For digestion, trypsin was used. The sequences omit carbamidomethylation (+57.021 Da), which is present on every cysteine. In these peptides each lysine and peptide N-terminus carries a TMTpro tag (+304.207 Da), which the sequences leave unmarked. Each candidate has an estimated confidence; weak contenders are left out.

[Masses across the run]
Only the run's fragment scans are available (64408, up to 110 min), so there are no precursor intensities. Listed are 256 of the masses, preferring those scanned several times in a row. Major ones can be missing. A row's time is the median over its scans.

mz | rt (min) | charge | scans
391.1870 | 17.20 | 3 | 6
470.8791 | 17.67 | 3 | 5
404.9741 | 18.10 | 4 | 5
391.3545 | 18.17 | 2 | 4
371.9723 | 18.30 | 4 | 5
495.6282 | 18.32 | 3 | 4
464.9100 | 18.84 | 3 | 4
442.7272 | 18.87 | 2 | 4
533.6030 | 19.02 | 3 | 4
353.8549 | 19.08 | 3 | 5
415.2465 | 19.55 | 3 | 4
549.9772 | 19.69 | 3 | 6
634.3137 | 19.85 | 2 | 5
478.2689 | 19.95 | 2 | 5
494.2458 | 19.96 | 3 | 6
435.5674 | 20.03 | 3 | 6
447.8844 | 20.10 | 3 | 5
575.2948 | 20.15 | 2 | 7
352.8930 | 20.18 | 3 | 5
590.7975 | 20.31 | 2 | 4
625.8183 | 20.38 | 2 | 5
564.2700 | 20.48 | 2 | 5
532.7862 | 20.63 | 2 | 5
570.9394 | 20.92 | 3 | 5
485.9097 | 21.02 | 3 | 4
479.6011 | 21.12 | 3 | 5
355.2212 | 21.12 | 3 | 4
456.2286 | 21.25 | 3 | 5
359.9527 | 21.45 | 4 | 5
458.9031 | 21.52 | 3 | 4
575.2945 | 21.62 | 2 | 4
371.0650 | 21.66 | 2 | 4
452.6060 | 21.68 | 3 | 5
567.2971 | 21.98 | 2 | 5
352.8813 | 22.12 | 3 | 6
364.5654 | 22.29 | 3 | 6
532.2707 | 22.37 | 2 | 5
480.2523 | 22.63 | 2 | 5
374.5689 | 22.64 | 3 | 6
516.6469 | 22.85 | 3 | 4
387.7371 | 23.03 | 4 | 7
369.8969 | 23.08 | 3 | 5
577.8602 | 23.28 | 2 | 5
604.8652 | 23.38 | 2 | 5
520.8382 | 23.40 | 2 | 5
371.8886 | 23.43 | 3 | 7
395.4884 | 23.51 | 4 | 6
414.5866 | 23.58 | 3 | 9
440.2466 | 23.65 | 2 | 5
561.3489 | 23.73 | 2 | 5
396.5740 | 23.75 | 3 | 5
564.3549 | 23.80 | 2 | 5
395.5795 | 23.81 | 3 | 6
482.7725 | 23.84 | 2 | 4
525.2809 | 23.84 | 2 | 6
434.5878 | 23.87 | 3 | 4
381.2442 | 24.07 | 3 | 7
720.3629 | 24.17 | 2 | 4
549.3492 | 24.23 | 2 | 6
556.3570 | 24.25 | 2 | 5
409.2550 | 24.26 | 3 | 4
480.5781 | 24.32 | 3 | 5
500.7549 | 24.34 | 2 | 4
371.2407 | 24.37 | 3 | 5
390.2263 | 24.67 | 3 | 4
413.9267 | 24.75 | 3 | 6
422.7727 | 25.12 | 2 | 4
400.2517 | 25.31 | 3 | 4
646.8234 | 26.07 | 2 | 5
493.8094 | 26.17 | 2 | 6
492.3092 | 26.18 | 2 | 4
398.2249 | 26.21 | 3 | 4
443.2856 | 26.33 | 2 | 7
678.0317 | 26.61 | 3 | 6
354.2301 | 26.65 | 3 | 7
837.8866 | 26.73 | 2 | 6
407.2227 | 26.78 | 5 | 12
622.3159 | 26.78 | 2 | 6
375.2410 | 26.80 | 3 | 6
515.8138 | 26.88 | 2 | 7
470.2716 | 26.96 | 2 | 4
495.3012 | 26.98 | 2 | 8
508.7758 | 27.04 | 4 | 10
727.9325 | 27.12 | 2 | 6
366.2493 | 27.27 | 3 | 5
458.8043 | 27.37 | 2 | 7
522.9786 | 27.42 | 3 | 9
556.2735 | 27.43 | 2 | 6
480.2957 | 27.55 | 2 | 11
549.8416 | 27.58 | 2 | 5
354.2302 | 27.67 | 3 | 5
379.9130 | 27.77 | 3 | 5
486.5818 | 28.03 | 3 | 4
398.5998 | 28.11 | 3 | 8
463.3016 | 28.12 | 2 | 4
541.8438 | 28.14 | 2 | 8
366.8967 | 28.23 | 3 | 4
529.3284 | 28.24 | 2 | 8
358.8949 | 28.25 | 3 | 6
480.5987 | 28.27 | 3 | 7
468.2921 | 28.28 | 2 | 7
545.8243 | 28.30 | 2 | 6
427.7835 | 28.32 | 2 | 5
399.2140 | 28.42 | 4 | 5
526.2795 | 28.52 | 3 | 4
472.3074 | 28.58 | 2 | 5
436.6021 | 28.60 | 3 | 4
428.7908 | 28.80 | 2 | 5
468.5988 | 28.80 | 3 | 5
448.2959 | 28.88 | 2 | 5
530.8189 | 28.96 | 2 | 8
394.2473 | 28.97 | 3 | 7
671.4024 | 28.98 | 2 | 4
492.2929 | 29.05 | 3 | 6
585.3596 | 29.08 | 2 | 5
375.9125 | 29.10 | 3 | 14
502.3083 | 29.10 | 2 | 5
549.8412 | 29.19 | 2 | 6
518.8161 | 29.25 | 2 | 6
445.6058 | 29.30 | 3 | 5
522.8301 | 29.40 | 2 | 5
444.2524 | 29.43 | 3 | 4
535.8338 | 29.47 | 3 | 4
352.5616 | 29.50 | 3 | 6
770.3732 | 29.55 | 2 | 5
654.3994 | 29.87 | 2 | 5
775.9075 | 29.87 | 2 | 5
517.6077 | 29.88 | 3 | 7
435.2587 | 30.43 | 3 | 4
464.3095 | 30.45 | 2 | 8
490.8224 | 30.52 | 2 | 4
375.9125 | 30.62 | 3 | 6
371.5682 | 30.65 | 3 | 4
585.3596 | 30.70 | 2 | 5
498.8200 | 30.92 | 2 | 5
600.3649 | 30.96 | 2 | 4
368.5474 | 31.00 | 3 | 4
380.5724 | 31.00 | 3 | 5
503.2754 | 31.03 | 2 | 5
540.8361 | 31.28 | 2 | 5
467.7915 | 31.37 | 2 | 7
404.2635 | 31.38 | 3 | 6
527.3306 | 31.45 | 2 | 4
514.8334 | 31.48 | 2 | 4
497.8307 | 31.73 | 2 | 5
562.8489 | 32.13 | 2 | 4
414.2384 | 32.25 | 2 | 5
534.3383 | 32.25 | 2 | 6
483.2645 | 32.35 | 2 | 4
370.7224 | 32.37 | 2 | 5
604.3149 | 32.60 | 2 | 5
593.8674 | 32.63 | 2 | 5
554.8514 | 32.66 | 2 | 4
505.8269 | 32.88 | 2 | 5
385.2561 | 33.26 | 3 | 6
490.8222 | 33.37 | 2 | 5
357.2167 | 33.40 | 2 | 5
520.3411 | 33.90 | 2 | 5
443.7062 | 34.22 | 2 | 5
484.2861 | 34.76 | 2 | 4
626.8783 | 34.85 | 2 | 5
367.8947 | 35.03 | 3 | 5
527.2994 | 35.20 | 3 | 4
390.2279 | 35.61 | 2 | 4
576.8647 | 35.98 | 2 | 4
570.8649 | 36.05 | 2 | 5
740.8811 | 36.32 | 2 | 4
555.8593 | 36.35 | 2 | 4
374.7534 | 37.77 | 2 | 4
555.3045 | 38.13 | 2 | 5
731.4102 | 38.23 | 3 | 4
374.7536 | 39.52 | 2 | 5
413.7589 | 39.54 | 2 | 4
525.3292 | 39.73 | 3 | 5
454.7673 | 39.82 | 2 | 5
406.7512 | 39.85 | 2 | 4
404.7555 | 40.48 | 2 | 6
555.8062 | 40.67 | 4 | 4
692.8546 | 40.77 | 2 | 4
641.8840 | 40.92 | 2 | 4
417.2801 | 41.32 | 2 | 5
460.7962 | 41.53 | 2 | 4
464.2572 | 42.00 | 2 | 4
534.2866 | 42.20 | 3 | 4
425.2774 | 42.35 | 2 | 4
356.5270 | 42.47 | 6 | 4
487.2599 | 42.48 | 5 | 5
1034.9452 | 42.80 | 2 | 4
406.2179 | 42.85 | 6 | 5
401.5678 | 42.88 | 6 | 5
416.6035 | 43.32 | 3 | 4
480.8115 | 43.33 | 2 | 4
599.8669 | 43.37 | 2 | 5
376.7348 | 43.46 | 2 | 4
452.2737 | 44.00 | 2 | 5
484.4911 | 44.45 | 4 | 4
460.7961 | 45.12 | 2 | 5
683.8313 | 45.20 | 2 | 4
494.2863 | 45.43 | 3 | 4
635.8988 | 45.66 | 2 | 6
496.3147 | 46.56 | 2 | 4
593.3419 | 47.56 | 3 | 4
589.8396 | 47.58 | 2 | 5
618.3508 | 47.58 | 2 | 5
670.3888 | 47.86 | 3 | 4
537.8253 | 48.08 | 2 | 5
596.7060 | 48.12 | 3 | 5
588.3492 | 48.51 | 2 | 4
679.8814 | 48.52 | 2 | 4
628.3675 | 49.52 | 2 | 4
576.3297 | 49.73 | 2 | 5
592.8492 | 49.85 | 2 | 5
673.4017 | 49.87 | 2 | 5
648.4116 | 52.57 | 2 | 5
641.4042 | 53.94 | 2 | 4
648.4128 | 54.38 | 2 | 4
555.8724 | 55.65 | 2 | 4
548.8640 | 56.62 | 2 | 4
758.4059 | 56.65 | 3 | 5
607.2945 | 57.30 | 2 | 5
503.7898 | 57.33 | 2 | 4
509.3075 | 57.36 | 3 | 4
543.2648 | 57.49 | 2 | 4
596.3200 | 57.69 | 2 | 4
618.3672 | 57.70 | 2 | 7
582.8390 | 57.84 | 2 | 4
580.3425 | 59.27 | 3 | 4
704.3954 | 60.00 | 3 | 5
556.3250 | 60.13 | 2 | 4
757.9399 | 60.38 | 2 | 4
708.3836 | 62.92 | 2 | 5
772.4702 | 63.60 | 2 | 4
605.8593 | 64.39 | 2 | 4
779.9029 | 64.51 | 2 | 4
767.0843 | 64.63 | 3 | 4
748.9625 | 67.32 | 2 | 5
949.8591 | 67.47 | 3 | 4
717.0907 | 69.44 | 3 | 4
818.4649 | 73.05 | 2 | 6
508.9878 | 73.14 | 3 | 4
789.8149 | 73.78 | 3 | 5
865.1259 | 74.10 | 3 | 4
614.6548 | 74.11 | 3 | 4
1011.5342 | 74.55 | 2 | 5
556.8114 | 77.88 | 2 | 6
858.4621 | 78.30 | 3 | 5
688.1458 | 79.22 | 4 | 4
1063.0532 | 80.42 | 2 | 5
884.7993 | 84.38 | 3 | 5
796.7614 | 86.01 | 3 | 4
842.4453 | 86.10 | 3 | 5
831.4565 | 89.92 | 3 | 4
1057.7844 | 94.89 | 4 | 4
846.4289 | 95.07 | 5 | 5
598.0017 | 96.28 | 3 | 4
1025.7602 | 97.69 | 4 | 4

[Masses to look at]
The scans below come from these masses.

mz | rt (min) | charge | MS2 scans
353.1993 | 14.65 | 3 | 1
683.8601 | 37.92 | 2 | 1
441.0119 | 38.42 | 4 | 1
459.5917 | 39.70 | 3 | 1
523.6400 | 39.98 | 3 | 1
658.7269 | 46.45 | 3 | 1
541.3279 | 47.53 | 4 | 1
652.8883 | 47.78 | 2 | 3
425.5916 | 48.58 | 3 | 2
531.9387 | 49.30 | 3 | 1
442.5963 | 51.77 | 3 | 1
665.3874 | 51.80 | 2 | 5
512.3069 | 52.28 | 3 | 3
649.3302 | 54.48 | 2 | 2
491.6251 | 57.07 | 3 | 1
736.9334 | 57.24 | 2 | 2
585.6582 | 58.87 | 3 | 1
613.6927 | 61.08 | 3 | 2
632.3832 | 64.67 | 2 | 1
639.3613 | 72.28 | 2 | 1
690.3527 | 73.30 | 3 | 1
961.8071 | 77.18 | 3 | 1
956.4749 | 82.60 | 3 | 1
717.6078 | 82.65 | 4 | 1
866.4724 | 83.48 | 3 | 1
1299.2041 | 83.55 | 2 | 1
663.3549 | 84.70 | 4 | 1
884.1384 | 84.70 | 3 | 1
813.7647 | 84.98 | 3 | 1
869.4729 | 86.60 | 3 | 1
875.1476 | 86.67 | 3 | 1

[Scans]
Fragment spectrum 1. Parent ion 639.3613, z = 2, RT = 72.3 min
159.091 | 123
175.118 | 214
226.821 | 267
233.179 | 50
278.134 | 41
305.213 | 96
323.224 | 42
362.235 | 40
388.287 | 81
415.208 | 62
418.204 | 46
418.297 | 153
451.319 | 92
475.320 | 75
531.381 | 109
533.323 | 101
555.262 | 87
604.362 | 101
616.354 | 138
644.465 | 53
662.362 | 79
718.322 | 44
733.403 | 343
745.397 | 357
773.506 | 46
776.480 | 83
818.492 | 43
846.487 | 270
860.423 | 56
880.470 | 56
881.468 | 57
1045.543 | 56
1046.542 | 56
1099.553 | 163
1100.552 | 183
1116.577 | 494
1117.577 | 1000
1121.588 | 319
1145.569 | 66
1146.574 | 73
Peak annotations: 175.118 = y1, 616.354 = y5, 745.397 = y6, 860.423 = y7, 418.297 = b1, 533.323 = b2, 662.362 = b3, 733.403 = b4, 846.487 = b5, 415.208 = y3-NH3, 818.492 = a5, 159.091 = imm. W, 305.213 = whole tag
Interpretation: LDEALWAR (prob. 0.99)

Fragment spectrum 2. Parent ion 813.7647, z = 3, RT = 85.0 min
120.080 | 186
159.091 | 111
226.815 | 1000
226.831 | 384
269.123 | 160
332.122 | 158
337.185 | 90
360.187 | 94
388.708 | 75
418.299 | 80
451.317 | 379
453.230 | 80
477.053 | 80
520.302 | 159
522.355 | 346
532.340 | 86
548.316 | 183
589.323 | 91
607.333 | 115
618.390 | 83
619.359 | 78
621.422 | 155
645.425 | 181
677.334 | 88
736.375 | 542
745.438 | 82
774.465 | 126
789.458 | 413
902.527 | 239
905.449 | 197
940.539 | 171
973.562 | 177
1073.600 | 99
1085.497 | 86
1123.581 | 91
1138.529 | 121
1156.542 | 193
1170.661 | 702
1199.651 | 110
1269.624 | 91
Peak annotations: 548.316 = y4, 619.359 = y5, 789.458 = y7, 902.527 = y8, 1073.600 = y10, 1170.661 = y11, 520.302 = b2, 607.333 = b3, 736.375 = b4, 1085.497 = b7, 1156.542 = b8, 1269.624 = b9, 589.323 = b3-H2O, 1138.529 = b8-H2O, 269.123 = int. PNG, 120.080 = imm. F
Interpretation: SQSEFDSALPNGIGLAPYLR (prob. 0.99)

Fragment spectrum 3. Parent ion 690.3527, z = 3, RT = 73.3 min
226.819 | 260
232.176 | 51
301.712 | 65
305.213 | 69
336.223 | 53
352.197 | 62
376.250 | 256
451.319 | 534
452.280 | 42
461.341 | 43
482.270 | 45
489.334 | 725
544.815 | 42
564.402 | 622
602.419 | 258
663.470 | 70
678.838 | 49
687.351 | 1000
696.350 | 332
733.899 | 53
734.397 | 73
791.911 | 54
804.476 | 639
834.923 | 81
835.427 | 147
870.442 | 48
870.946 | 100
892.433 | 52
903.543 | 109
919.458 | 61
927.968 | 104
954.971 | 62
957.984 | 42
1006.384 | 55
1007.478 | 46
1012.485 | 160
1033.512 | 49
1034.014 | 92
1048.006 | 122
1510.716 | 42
Peak annotations: 892.433 = y8, 687.351 = y12^2, 452.280 = b1, 696.350 = b3, 352.197 = y3-NH3, 678.838 = y12-NH3^2, 482.270 = int. DPRL, 305.213 = whole tag
Interpretation: FEDPRLDSFMASPPR (prob. 0.65) or anything else (prob. 0.35)

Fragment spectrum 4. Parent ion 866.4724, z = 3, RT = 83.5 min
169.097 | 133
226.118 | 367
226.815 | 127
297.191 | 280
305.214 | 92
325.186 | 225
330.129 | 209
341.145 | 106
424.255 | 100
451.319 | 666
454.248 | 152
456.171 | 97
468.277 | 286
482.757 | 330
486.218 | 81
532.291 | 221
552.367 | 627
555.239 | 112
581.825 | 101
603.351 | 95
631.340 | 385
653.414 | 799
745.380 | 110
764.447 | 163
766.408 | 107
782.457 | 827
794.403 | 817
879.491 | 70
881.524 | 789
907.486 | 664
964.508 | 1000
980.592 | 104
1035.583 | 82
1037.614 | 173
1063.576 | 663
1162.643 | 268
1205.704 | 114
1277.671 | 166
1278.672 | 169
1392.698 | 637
Peak annotations: 451.319 = y1, 552.367 = y2, 653.414 = y3, 782.457 = y4, 881.524 = y5, 980.592 = y6, 1037.614 = y7, 1205.704 = y9, 603.351 = y9^2, 468.277 = b1, 631.340 = b2, 794.403 = b3, 907.486 = b4, 964.508 = b5, 1063.576 = b6, 1162.643 = b7, 1277.671 = b8, 1392.698 = b9, 764.447 = y4-H2O, 766.408 = a3, 879.491 = a4, 1035.583 = a6, 169.097 = int. PA, 226.118 = int. PAG, 325.186 = int. PAGV, 330.129 = int. VDD, 341.145 = int. DPAG, 424.255 = int. PAGVV, 305.214 = whole tag, 1278.672 = b8 M+1
Interpretation: YYYIGVVDDPAGVVETTK (prob. 0.99)

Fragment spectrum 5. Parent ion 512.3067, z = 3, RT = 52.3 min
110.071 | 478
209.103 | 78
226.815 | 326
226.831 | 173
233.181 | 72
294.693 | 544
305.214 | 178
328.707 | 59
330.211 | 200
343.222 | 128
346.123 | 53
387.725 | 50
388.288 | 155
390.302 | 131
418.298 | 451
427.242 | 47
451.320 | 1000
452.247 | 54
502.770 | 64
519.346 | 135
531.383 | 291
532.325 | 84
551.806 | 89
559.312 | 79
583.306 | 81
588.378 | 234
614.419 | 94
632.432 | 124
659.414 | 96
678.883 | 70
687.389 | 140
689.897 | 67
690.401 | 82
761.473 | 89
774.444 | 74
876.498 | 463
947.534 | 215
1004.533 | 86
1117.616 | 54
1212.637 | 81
Peak annotations: 451.320 = y1, 588.378 = y2, 294.693 = y2^2, 659.414 = y3, 330.211 = y3^2, 774.444 = y4, 387.725 = y4^2, 452.247 = y5^2, 1004.533 = y6, 502.770 = y6^2, 1117.616 = y7, 559.312 = y7^2, 418.298 = b1, 531.383 = b2, 632.432 = b3, 761.473 = b4, 876.498 = b5, 947.534 = b6, 614.419 = b3-H2O, 390.302 = a1, 209.103 = int. AH, 346.123 = int. TED, 110.071 = imm. H, 305.214 = whole tag
Interpretation: ILTEDAHK (prob. 0.99)

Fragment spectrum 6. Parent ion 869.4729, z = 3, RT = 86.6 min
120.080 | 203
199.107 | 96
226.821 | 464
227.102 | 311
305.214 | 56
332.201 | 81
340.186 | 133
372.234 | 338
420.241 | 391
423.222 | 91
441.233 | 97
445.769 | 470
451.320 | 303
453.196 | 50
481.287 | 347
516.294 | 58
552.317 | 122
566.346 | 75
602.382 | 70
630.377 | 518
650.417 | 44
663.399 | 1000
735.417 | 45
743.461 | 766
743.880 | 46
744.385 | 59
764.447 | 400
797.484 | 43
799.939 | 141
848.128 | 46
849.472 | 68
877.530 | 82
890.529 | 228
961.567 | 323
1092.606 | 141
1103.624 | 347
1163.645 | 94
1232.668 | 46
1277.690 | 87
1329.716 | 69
Peak annotations: 451.320 = y1, 566.346 = y2, 663.399 = y3, 332.201 = y3^2, 764.447 = y4, 877.530 = y5, 1103.624 = y7, 552.317 = y7^2, 1232.668 = y8, 1329.716 = y9, 420.241 = b1, 630.377 = b3, 743.461 = b4, 890.529 = b5, 961.567 = b6, 1092.606 = b7, 1163.645 = b8, 1277.690 = b9, 602.382 = a3, 199.107 = int. TP, 227.102 = int. PE, 340.186 = int. PEI, 441.233 = int. PEIT, 453.196 = int. PEPE, 120.080 = imm. F, 305.214 = whole tag
Interpretation: DPIIFAMANPEPEITPDK (prob. 0.99)

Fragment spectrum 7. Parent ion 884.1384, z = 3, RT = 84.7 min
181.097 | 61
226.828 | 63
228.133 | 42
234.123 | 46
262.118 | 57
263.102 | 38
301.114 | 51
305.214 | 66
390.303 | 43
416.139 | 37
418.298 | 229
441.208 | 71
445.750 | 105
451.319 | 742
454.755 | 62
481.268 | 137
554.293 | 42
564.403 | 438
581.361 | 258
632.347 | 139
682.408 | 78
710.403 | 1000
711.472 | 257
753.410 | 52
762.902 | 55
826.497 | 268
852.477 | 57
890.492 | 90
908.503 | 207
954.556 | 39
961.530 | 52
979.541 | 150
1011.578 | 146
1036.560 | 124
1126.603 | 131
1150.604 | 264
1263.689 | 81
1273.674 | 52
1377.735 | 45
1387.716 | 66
Peak annotations: 451.319 = y1, 564.403 = y2, 711.472 = y3, 826.497 = y4, 954.556 = y5, 1011.578 = y6, 1126.603 = y7, 1273.674 = y8, 1387.716 = y9, 418.298 = b1, 581.361 = b2, 710.403 = b3, 908.503 = b5, 979.541 = b6, 1036.560 = b7, 1150.604 = b8, 1263.689 = b9, 1377.735 = b10, 890.492 = b5-H2O, 961.530 = b6-H2O, 390.303 = a1, 682.408 = a3, 228.133 = int. NI, 234.123 = int. NF-CO, 262.118 = int. NF, 263.102 = int. FD, 301.114 = int. DGQ, 416.139 = int. DGQD, 441.208 = int. PTAGN, 554.293 = int. PTAGNI, 305.214 = whole tag
Interpretation: LYEPTAGNINFDGQDFLK (prob. 0.99)

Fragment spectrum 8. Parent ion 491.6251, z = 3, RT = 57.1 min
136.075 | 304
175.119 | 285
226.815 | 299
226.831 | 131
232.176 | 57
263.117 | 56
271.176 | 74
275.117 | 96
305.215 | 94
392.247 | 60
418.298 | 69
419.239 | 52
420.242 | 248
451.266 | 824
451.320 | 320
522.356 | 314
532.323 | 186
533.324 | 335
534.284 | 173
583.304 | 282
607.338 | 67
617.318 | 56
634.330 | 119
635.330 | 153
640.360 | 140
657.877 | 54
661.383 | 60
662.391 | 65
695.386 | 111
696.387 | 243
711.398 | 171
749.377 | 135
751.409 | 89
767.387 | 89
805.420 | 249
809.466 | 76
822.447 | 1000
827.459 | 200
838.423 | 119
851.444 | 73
Peak annotations: 451.320 = y1, 522.356 = y2, 420.242 = b1, 583.304 = b2, 767.387 = b4, 838.423 = b5, 749.377 = b4-H2O, 392.247 = a1, 136.075 = imm. Y, 305.215 = whole tag
Interpretation: DYPSALAK (prob. 0.99)

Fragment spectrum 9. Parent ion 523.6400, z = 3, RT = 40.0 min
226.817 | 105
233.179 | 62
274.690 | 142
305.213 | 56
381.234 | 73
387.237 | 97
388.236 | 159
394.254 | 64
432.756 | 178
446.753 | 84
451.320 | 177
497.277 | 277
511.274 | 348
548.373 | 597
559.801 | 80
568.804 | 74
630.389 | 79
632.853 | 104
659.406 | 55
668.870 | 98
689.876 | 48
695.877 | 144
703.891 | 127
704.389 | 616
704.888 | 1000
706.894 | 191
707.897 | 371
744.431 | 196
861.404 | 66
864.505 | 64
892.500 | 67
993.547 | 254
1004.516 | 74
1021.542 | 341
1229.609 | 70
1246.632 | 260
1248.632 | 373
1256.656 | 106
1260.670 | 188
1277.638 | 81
Peak annotations: 451.320 = y1, 548.373 = y2, 274.690 = y2^2, 381.234 = b4^2, 892.500 = b5, 446.753 = b5^2, 1021.542 = b6, 511.274 = b6^2, 559.801 = b7^2, 659.406 = y3-H2O, 630.389 = b3-NH3, 744.431 = b4-NH3, 1004.516 = b6-NH3, 864.505 = a5, 993.547 = a6, 305.213 = whole tag
Interpretation: RSVNMEPK (prob. 0.99)

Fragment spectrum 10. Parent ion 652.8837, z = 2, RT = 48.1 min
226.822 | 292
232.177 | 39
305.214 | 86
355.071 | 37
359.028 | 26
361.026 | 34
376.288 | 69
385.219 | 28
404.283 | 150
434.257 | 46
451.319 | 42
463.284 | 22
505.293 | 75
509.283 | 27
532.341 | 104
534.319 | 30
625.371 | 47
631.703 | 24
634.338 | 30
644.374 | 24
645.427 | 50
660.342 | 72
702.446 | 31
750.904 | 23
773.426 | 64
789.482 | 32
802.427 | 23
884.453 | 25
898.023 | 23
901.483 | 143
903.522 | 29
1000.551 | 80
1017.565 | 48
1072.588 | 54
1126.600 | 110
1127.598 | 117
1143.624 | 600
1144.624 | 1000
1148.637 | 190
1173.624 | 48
Peak annotations: 660.342 = y6, 773.426 = y7, 901.483 = y8, 404.283 = b1, 532.341 = b2, 645.427 = b3, 702.446 = b4, 789.482 = b5, 903.522 = b6, 1017.565 = b7, 385.219 = y3-NH3, 884.453 = y8-NH3, 376.288 = a1, 644.374 = precursor-NH3^2, 305.214 = whole tag
Interpretation: VQIGSNNIR (prob. 0.99)

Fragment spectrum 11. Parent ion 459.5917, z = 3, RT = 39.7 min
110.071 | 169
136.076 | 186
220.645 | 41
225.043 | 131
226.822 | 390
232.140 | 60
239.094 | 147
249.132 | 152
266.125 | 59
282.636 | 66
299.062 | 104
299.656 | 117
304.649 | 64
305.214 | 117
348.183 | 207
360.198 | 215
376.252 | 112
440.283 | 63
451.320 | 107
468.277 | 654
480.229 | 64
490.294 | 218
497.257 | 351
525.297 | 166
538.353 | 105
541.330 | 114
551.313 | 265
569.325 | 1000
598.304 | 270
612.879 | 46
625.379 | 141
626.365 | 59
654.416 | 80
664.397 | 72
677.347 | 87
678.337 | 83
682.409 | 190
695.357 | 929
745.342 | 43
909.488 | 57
Peak annotations: 232.140 = y2, 360.198 = y3, 497.257 = y4, 249.132 = y4^2, 598.304 = y5, 299.656 = y5^2, 695.357 = y6, 348.183 = y6^2, 909.488 = y8, 468.277 = b1, 569.325 = b2, 682.409 = b3, 480.229 = y4-NH3, 677.347 = y6-H2O, 678.337 = y6-NH3, 551.313 = b2-H2O, 664.397 = b3-H2O, 440.283 = a1, 541.330 = a2, 654.416 = a3, 266.125 = int. HQ, 110.071 = imm. H, 136.076 = imm. Y, 305.214 = whole tag
Interpretation: YTIPTHQGR (prob. 0.99)

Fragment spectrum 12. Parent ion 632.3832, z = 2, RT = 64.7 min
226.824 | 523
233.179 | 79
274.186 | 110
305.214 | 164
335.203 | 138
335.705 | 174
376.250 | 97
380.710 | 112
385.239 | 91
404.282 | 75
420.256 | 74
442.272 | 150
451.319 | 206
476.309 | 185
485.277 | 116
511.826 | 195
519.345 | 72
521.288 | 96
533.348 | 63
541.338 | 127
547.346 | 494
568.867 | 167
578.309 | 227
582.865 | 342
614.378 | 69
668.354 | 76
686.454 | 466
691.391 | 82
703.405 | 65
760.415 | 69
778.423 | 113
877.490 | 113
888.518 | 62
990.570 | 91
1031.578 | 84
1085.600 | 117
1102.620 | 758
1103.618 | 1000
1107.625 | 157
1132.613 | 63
Peak annotations: 274.186 = y2, 686.454 = y6, 888.518 = y8, 376.250 = b1, 578.309 = b3, 691.391 = b4, 778.423 = b5, 877.490 = b6, 990.570 = b7, 760.415 = b5-H2O, 305.214 = whole tag
Interpretation: ASDISVLVR (prob. 0.99)

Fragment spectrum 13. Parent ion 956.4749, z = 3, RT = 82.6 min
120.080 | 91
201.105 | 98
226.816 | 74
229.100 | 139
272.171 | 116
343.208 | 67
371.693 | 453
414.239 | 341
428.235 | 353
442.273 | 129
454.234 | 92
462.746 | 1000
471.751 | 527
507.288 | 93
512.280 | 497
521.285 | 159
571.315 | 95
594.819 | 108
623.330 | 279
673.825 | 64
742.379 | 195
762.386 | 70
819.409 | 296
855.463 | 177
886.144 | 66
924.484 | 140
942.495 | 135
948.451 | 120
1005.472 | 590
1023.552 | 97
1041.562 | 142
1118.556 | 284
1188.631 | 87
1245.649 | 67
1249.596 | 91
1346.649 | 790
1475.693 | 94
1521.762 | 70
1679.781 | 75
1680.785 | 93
Peak annotations: 272.171 = y2, 343.208 = y3, 762.386 = y7, 819.409 = y8, 948.451 = y9, 1005.472 = y10, 1118.556 = y11, 1249.596 = y12, 1346.649 = y13, 673.825 = y13^2, 1475.693 = y14, 1679.781 = y16, 442.273 = b1, 571.315 = b2, 742.379 = b4, 371.693 = b4^2, 855.463 = b5, 428.235 = b5^2, 942.495 = b6, 471.751 = b6^2, 1041.562 = b7, 521.285 = b7^2, 1188.631 = b8, 594.819 = b8^2, 1245.649 = b9, 623.330 = b9^2, 1521.762 = b11, 924.484 = b6-H2O, 462.746 = b6-H2O^2, 1023.552 = b7-H2O, 512.280 = b7-H2O^2, 201.105 = int. PM-CO, 229.100 = int. PM, 120.080 = imm. F, 1680.785 = y16 M+1
Interpretation: HEGNISVFGFEPMLGEGGYQAAPR (prob. 0.99)

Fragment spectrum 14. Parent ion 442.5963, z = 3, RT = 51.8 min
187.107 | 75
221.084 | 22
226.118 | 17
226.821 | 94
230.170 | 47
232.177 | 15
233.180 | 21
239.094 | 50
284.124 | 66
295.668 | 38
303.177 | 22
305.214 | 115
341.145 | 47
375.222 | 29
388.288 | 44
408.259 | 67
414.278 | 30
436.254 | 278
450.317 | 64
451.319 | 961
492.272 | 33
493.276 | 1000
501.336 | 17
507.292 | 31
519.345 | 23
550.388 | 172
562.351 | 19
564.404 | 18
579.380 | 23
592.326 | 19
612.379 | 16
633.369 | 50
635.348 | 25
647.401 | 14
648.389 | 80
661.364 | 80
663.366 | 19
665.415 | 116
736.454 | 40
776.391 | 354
Peak annotations: 451.319 = y1, 550.388 = y2, 665.415 = y3, 736.454 = y4, 436.254 = b1, 493.276 = b2, 661.364 = b4, 776.391 = b5, 647.401 = y3-H2O, 648.389 = y3-NH3, 408.259 = a1, 633.369 = a4, 226.118 = int. GPA, 284.124 = int. PAD, 341.145 = int. GPAD, 305.214 = whole tag
Interpretation: MGPADVK (prob. 0.90) or GMPADVK (prob. 0.05)

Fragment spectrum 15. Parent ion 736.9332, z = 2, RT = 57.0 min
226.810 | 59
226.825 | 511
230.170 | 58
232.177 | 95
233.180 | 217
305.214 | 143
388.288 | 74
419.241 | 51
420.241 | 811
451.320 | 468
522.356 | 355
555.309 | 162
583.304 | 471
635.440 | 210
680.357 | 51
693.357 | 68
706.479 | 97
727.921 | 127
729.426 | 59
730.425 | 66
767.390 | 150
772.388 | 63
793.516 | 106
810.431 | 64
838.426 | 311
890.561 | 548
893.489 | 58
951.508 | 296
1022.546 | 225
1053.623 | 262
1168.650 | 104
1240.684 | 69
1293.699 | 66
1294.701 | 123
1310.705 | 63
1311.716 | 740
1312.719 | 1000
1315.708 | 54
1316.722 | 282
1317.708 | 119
The same neutral mass as scan 8, at another charge and at about the same time. Shared peaks include that scan's b1, b2, b4, b5, y1 and y2.
Peak annotations: 451.320 = y1, 522.356 = y2, 635.440 = y3, 706.479 = y4, 793.516 = y5, 890.561 = y6, 1053.623 = y7, 420.241 = b1, 583.304 = b2, 680.357 = b3, 767.390 = b4, 838.426 = b5, 951.508 = b6, 1022.546 = b7, 555.309 = a2, 810.431 = a5, 727.921 = precursor-H2O^2, 305.214 = whole tag
Interpretation: DYPSALAK (prob. 0.99)

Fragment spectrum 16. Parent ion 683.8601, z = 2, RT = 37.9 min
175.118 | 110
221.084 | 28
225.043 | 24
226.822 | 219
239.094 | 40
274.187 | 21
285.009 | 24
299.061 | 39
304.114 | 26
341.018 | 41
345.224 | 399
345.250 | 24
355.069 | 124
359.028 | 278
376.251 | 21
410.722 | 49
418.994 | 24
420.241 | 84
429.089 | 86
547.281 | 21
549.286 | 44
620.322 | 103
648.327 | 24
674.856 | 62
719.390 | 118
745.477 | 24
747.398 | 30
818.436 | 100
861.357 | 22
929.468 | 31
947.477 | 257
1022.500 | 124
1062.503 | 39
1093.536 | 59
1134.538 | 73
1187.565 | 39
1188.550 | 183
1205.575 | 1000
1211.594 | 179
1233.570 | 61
Peak annotations: 175.118 = y1, 274.187 = y2, 345.224 = y3, 547.281 = y5, 648.327 = y6, 747.398 = y7, 818.436 = y8, 947.477 = y9, 420.241 = b1, 549.286 = b2, 620.322 = b3, 719.390 = b4, 1022.500 = b7, 1093.536 = b8, 929.468 = y9-H2O, 674.856 = precursor-H2O^2, 304.114 = int. TSD
Interpretation: DEAVTSDAVR (prob. 0.99)

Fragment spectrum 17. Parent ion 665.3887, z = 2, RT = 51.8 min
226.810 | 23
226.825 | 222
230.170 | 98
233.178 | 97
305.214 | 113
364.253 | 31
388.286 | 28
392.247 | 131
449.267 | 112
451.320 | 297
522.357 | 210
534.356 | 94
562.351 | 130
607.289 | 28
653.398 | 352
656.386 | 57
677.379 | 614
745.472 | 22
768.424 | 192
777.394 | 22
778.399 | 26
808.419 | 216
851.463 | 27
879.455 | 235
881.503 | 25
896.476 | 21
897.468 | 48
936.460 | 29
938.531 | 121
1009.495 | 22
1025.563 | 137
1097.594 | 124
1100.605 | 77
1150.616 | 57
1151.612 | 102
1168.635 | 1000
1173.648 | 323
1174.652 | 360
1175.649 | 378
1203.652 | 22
Peak annotations: 451.320 = y1, 522.357 = y2, 653.398 = y3, 768.424 = y4, 881.503 = y5, 938.531 = y6, 392.247 = b1, 449.267 = b2, 562.351 = b3, 677.379 = b4, 808.419 = b5, 879.455 = b6, 364.253 = a1, 534.356 = a3, 851.463 = a6, 656.386 = precursor-H2O^2, 305.214 = whole tag
Interpretation: SGIDMAK (prob. 0.99)

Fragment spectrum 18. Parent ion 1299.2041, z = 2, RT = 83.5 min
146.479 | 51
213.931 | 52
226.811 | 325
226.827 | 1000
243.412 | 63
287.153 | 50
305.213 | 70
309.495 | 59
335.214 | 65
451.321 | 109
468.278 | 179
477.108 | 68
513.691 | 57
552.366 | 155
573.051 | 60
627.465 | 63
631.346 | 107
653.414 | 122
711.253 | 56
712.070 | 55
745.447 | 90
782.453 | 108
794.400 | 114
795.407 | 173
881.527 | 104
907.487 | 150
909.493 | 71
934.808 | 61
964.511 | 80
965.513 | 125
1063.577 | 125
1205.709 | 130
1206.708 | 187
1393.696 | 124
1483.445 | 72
Same neutral mass as scan 4, in a different charge state and at about the same time. Recurring here: that scan's b5, b6, y1, y2, y3, y4, y5 and y9.
Peak annotations: 451.321 = y1, 552.366 = y2, 653.414 = y3, 782.453 = y4, 881.527 = y5, 1205.709 = y9, 468.278 = b1, 631.346 = b2, 794.400 = b3, 907.487 = b4, 964.511 = b5, 1063.577 = b6, 305.213 = whole tag, 1206.708 = y9 M+1
Interpretation: YYYIGVVDDPAGVVETTK (prob. 0.99)

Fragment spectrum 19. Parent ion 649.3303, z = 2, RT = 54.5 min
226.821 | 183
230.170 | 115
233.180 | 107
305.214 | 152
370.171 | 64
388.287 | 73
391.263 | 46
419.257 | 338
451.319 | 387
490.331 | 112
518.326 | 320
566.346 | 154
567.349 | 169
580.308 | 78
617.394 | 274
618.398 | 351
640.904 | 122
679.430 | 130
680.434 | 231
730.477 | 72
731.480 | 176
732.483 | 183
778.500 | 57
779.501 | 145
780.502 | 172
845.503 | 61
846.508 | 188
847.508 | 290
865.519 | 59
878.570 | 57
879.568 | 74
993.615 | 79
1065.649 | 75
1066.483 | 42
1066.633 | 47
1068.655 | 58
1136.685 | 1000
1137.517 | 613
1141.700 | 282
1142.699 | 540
Peak annotations: 580.308 = b3, 370.171 = y3-NH3, 305.214 = whole tag
Interpretation: GMSPFSPDR (prob. 0.60) or anything else (prob. 0.40)

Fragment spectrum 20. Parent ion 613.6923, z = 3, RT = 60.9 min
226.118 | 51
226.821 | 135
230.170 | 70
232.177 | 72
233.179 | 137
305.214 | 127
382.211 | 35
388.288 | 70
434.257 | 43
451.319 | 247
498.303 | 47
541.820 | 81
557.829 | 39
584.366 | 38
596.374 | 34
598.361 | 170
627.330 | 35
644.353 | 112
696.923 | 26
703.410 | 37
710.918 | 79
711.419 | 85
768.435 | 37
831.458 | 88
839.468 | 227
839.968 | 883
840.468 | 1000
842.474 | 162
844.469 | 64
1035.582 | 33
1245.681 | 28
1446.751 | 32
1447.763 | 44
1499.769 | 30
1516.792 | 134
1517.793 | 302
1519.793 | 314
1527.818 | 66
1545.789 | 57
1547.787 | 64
Peak annotations: 644.353 = y5, 844.469 = y7, 703.410 = y9^2, 434.257 = b1, 498.303 = b3^2, 541.820 = b4^2, 598.361 = b5^2, 710.918 = b7^2, 627.330 = y5-NH3, 305.214 = whole tag, 711.419 = b7^2 M+1
Interpretation: EKESLPQMLR (prob. 0.90)

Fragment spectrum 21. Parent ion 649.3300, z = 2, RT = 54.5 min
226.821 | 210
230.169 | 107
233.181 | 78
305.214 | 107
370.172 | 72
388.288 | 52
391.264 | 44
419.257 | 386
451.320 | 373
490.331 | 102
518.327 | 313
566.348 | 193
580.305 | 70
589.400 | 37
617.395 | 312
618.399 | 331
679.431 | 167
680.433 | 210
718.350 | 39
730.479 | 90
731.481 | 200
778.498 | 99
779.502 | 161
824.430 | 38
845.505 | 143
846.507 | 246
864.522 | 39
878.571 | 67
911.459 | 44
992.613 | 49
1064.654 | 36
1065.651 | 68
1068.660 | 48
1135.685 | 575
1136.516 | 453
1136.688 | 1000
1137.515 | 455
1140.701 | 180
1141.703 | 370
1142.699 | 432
Peak annotations: 718.350 = y6, 580.305 = b3, 824.430 = b5, 911.459 = b6, 370.172 = y3-NH3, 305.214 = whole tag
Interpretation: GMSPFSPDR (prob. 0.90)

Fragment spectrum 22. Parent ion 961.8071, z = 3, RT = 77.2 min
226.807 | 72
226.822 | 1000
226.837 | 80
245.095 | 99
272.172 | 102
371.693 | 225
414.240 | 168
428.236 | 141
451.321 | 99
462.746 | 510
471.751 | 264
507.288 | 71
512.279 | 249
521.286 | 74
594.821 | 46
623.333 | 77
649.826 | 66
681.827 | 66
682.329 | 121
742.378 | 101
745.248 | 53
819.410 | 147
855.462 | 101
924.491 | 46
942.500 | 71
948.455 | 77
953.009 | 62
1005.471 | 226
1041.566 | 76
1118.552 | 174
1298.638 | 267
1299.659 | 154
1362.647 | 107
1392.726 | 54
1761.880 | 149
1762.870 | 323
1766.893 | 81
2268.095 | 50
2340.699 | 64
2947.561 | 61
Relative to scan 13, the neutral mass is about 16.00 Da heavier. Recurring here: that scan's b7^2, b8^2, b9^2, y2, y8, y9, y10 and y11. Shifted by that mass, divided by the ion's charge: scan 13's y13 to 1362.647, y13^2 to 681.827.
Peak annotations: 272.172 = y2, 819.410 = y8, 948.455 = y9, 1005.471 = y10, 1118.552 = y11, 1362.647 = y13, 681.827 = y13^2, 742.378 = b4, 371.693 = b4^2, 855.462 = b5, 428.236 = b5^2, 942.500 = b6, 471.751 = b6^2, 1041.566 = b7, 521.286 = b7^2, 594.821 = b8^2, 623.333 = b9^2, 1392.726 = b10, 649.826 = y13-CH4SO^2, 924.491 = b6-H2O, 462.746 = b6-H2O^2, 512.279 = b7-H2O^2, 245.095 = int. PM(ox)
Interpretation: HEGNISVFGFEPM(ox)LGEGGYQAAPR (prob. 0.99)

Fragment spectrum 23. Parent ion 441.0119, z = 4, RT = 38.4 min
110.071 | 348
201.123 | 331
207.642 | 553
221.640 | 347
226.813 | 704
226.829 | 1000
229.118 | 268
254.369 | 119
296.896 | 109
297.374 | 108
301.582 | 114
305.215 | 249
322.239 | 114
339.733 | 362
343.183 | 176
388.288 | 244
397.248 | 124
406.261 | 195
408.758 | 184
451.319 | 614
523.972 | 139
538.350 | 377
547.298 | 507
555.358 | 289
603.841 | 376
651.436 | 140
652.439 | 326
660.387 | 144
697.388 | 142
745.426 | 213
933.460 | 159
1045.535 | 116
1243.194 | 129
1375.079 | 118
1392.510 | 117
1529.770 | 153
Peak annotations: 339.733 = y3^2, 226.829 = y3^3, 397.248 = y4^2, 547.298 = y7^2, 603.841 = y8^2, 660.387 = y9^2, 221.640 = b1^2, 555.358 = b2, 110.071 = imm. H, 305.215 = whole tag
Interpretation: HIIGQDN(deam)AKR (prob. 0.95)

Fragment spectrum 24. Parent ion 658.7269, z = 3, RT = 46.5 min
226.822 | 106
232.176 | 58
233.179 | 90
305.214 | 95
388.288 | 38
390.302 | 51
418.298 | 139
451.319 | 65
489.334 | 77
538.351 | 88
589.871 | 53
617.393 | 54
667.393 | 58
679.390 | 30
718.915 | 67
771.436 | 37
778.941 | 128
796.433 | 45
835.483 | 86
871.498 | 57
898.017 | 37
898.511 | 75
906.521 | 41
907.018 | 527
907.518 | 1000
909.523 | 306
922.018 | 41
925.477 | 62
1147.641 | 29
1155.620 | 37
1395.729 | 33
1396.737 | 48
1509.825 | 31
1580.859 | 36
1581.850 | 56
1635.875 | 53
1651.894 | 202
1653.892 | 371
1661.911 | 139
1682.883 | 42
Peak annotations: 451.319 = y1, 538.351 = y2, 667.393 = y3, 796.433 = y4, 925.477 = y5, 679.390 = y6^2, 778.941 = y8^2, 418.298 = b1, 489.334 = b2, 617.393 = b3, 589.871 = b5^2, 718.915 = b7^2, 390.302 = a1, 305.214 = whole tag
Interpretation: LAQKEEESK (prob. 0.99)

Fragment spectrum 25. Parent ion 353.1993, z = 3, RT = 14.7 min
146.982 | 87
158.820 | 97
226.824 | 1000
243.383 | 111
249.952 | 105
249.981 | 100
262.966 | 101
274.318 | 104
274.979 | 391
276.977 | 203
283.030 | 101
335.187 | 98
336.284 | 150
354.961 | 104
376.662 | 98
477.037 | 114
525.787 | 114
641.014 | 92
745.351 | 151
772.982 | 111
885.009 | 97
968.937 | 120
Peak annotations: none
Interpretation: no reliable match

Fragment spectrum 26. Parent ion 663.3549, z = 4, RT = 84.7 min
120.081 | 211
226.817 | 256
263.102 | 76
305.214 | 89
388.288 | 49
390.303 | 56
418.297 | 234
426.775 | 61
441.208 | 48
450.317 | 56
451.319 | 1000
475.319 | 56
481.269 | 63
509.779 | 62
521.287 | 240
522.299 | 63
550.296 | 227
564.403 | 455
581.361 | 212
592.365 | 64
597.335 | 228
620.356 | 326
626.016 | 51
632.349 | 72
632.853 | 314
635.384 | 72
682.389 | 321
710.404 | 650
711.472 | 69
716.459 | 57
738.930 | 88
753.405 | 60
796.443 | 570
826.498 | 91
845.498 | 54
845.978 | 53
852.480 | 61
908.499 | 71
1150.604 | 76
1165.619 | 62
The same neutral mass as scan 7, at another charge and at about the same time. The peaks in common include scan 7's b2, b3, b5, b8, y1, y2, y3 and y4.
Peak annotations: 451.319 = y1, 564.403 = y2, 711.472 = y3, 826.498 = y4, 418.297 = b1, 581.361 = b2, 710.404 = b3, 908.499 = b5, 1150.604 = b8, 390.303 = a1, 263.102 = int. FD, 441.208 = int. PTAGN, 120.081 = imm. F, 305.214 = whole tag
Interpretation: LYEPTAGNINFDGQDFLK (prob. 0.99)

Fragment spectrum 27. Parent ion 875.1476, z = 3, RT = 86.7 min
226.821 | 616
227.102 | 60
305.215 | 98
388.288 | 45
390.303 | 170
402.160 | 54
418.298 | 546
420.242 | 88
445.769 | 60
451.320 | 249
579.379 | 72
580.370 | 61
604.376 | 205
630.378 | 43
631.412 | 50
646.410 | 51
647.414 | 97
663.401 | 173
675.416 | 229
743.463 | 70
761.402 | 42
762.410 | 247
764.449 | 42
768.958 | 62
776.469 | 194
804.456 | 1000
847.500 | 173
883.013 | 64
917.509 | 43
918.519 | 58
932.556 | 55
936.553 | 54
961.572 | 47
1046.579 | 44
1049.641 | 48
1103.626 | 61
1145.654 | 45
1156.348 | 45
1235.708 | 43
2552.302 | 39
Peak annotations: 451.320 = y1, 663.401 = y3, 764.449 = y4, 1103.626 = y7, 420.242 = b1, 630.378 = b3, 743.463 = b4, 961.572 = b6, 305.215 = whole tag
Interpretation: DPIIFAM(ox)ANPEPEITPDK picked at isotope +1 (prob. 0.75) or DPIIFAMANP(ox)EPEITPDK picked at isotope +1 (prob. 0.05) or anything else (prob. 0.20)

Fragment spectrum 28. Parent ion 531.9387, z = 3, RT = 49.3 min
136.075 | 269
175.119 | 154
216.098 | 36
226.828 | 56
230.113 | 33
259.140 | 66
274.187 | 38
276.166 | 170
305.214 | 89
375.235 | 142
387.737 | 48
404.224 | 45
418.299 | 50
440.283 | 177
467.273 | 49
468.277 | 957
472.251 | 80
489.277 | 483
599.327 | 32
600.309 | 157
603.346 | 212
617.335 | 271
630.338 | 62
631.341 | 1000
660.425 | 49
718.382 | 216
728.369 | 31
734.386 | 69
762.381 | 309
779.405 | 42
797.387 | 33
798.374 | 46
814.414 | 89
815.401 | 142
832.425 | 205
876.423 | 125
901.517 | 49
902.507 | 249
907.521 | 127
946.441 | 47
Peak annotations: 175.119 = y1, 276.166 = y2, 375.235 = y3, 489.277 = y4, 617.335 = y5, 718.382 = y6, 832.425 = y7, 468.277 = b1, 631.341 = b2, 762.381 = b3, 876.423 = b4, 259.140 = y2-NH3, 472.251 = y4-NH3, 599.327 = y5-H2O, 600.309 = y5-NH3, 814.414 = y7-H2O, 815.401 = y7-NH3, 946.441 = y8-NH3, 440.283 = a1, 603.346 = a2, 734.386 = a3, 216.098 = int. NT, 230.113 = int. TQ, 136.075 = imm. Y, 305.214 = whole tag
Interpretation: YYMNTQNVTR (prob. 0.99)

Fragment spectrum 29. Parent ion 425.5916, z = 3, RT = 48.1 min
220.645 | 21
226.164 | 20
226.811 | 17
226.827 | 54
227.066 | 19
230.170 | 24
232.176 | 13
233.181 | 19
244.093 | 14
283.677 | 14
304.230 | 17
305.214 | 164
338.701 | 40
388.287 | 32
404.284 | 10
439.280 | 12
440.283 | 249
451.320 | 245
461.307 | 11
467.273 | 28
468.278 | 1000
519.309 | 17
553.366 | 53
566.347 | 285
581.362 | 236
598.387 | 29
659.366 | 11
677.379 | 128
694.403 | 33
Peak annotations: none
Interpretation: no confident match

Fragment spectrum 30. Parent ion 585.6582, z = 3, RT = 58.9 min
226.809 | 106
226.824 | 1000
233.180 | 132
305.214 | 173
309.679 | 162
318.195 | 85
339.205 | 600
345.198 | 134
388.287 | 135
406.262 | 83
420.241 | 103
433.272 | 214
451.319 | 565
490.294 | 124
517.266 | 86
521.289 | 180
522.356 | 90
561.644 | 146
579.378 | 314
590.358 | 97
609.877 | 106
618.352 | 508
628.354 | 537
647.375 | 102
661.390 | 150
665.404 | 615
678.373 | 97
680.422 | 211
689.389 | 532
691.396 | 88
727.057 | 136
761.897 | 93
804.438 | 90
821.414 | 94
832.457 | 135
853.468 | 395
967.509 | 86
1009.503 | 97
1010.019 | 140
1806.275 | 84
Peak annotations: 628.354 = y5, 853.468 = y7, 967.509 = y8, 433.272 = b1, 490.294 = b2, 618.352 = b3, 689.389 = b4, 590.358 = a3, 661.390 = a4, 305.214 = whole tag
Interpretation: QGQAVNPQPWLGR (prob. 0.99)

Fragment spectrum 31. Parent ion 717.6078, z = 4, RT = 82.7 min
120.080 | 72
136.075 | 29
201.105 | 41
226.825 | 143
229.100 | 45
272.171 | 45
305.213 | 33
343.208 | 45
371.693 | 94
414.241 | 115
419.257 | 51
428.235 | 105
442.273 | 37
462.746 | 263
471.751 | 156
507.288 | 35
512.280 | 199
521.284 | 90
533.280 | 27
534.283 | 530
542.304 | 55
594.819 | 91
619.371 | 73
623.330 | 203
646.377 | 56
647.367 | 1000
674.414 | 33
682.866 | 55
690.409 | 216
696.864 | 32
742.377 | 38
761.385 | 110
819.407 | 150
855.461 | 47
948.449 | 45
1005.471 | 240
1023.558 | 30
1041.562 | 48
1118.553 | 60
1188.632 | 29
Same neutral mass as scan 13, at another charge and at about the same time. Recurring here: scan 13's b8^2, b9^2, y2, y3, y8, y9, y10 and y11.
Peak annotations: 272.171 = y2, 343.208 = y3, 414.241 = y4, 542.304 = y5, 819.407 = y8, 948.449 = y9, 1005.471 = y10, 1118.553 = y11, 442.273 = b1, 742.377 = b4, 371.693 = b4^2, 855.461 = b5, 428.235 = b5^2, 471.751 = b6^2, 1041.562 = b7, 521.284 = b7^2, 1188.632 = b8, 594.819 = b8^2, 623.330 = b9^2, 696.864 = b10^2, 761.385 = b11^2, 462.746 = b6-H2O^2, 1023.558 = b7-H2O, 512.280 = b7-H2O^2, 201.105 = int. PM-CO, 229.100 = int. PM, 120.080 = imm. F, 136.075 = imm. Y, 305.213 = whole tag
Interpretation: HEGNISVFGFEPMLGEGGYQAAPR (prob. 0.99)

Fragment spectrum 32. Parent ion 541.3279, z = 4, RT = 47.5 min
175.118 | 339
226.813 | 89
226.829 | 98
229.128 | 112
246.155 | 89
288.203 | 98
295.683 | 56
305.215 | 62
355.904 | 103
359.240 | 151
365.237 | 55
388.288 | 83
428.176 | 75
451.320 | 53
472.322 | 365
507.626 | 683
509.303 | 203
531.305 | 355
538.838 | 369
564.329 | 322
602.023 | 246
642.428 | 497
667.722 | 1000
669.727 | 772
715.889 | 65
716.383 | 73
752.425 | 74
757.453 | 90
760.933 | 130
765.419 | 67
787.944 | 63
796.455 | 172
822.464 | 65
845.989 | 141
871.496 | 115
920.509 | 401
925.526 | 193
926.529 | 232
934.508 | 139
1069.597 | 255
Peak annotations: 175.118 = y1, 246.155 = y2, 359.240 = y3, 472.322 = y4, 642.428 = y6, 757.453 = y7, 871.496 = y8, 1069.597 = y10, 295.683 = b2^2, 365.237 = b4^3, 760.933 = b8^2, 507.626 = b8^3, 796.455 = b9^2, 531.305 = b9^3, 845.989 = b10^2, 564.329 = b10^3, 602.023 = b11^3, 229.128 = y2-NH3, 538.838 = b4-NH3^2, 752.425 = b8-NH3^2, 787.944 = b9-NH3^2, 428.176 = int. PTND, 305.215 = whole tag
Interpretation: REAKPTNDAVLIAR (prob. 0.99)

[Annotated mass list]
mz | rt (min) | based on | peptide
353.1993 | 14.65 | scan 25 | unknown
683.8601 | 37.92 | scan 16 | DEAVTSDAVR
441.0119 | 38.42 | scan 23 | HIIGQDN(deam)AKR
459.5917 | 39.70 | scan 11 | YTIPTHQGR
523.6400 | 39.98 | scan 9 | RSVNMEPK
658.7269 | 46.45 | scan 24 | LAQKEEESK
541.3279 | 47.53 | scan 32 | REAKPTNDAVLIAR
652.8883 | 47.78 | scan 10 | VQIGSNNIR
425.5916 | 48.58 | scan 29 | unknown
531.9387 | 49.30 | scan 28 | YYMNTQNVTR
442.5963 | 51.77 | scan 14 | MGPADVK
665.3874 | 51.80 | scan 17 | SGIDMAK
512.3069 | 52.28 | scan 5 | ILTEDAHK
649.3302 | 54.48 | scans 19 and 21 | GMSPFSPDR
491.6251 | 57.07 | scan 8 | DYPSALAK
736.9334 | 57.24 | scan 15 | DYPSALAK
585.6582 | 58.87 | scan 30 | QGQAVNPQPWLGR
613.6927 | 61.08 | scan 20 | EKESLPQMLR
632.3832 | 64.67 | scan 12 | ASDISVLVR
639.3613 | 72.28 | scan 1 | LDEALWAR
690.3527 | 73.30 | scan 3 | FEDPRLDSFMASPPR (uncertain)
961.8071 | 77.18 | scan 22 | HEGNISVFGFEPM(ox)LGEGGYQAAPR
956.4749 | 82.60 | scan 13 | HEGNISVFGFEPMLGEGGYQAAPR
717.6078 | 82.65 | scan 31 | HEGNISVFGFEPMLGEGGYQAAPR
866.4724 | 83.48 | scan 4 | YYYIGVVDDPAGVVETTK
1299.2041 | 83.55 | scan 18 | YYYIGVVDDPAGVVETTK
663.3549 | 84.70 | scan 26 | LYEPTAGNINFDGQDFLK
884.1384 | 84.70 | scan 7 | LYEPTAGNINFDGQDFLK
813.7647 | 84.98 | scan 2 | SQSEFDSALPNGIGLAPYLR
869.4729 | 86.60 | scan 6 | DPIIFAMANPEPEITPDK
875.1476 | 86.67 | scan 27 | DPIIFAM(ox)ANPEPEITPDK picked at isotope +1 (uncertain)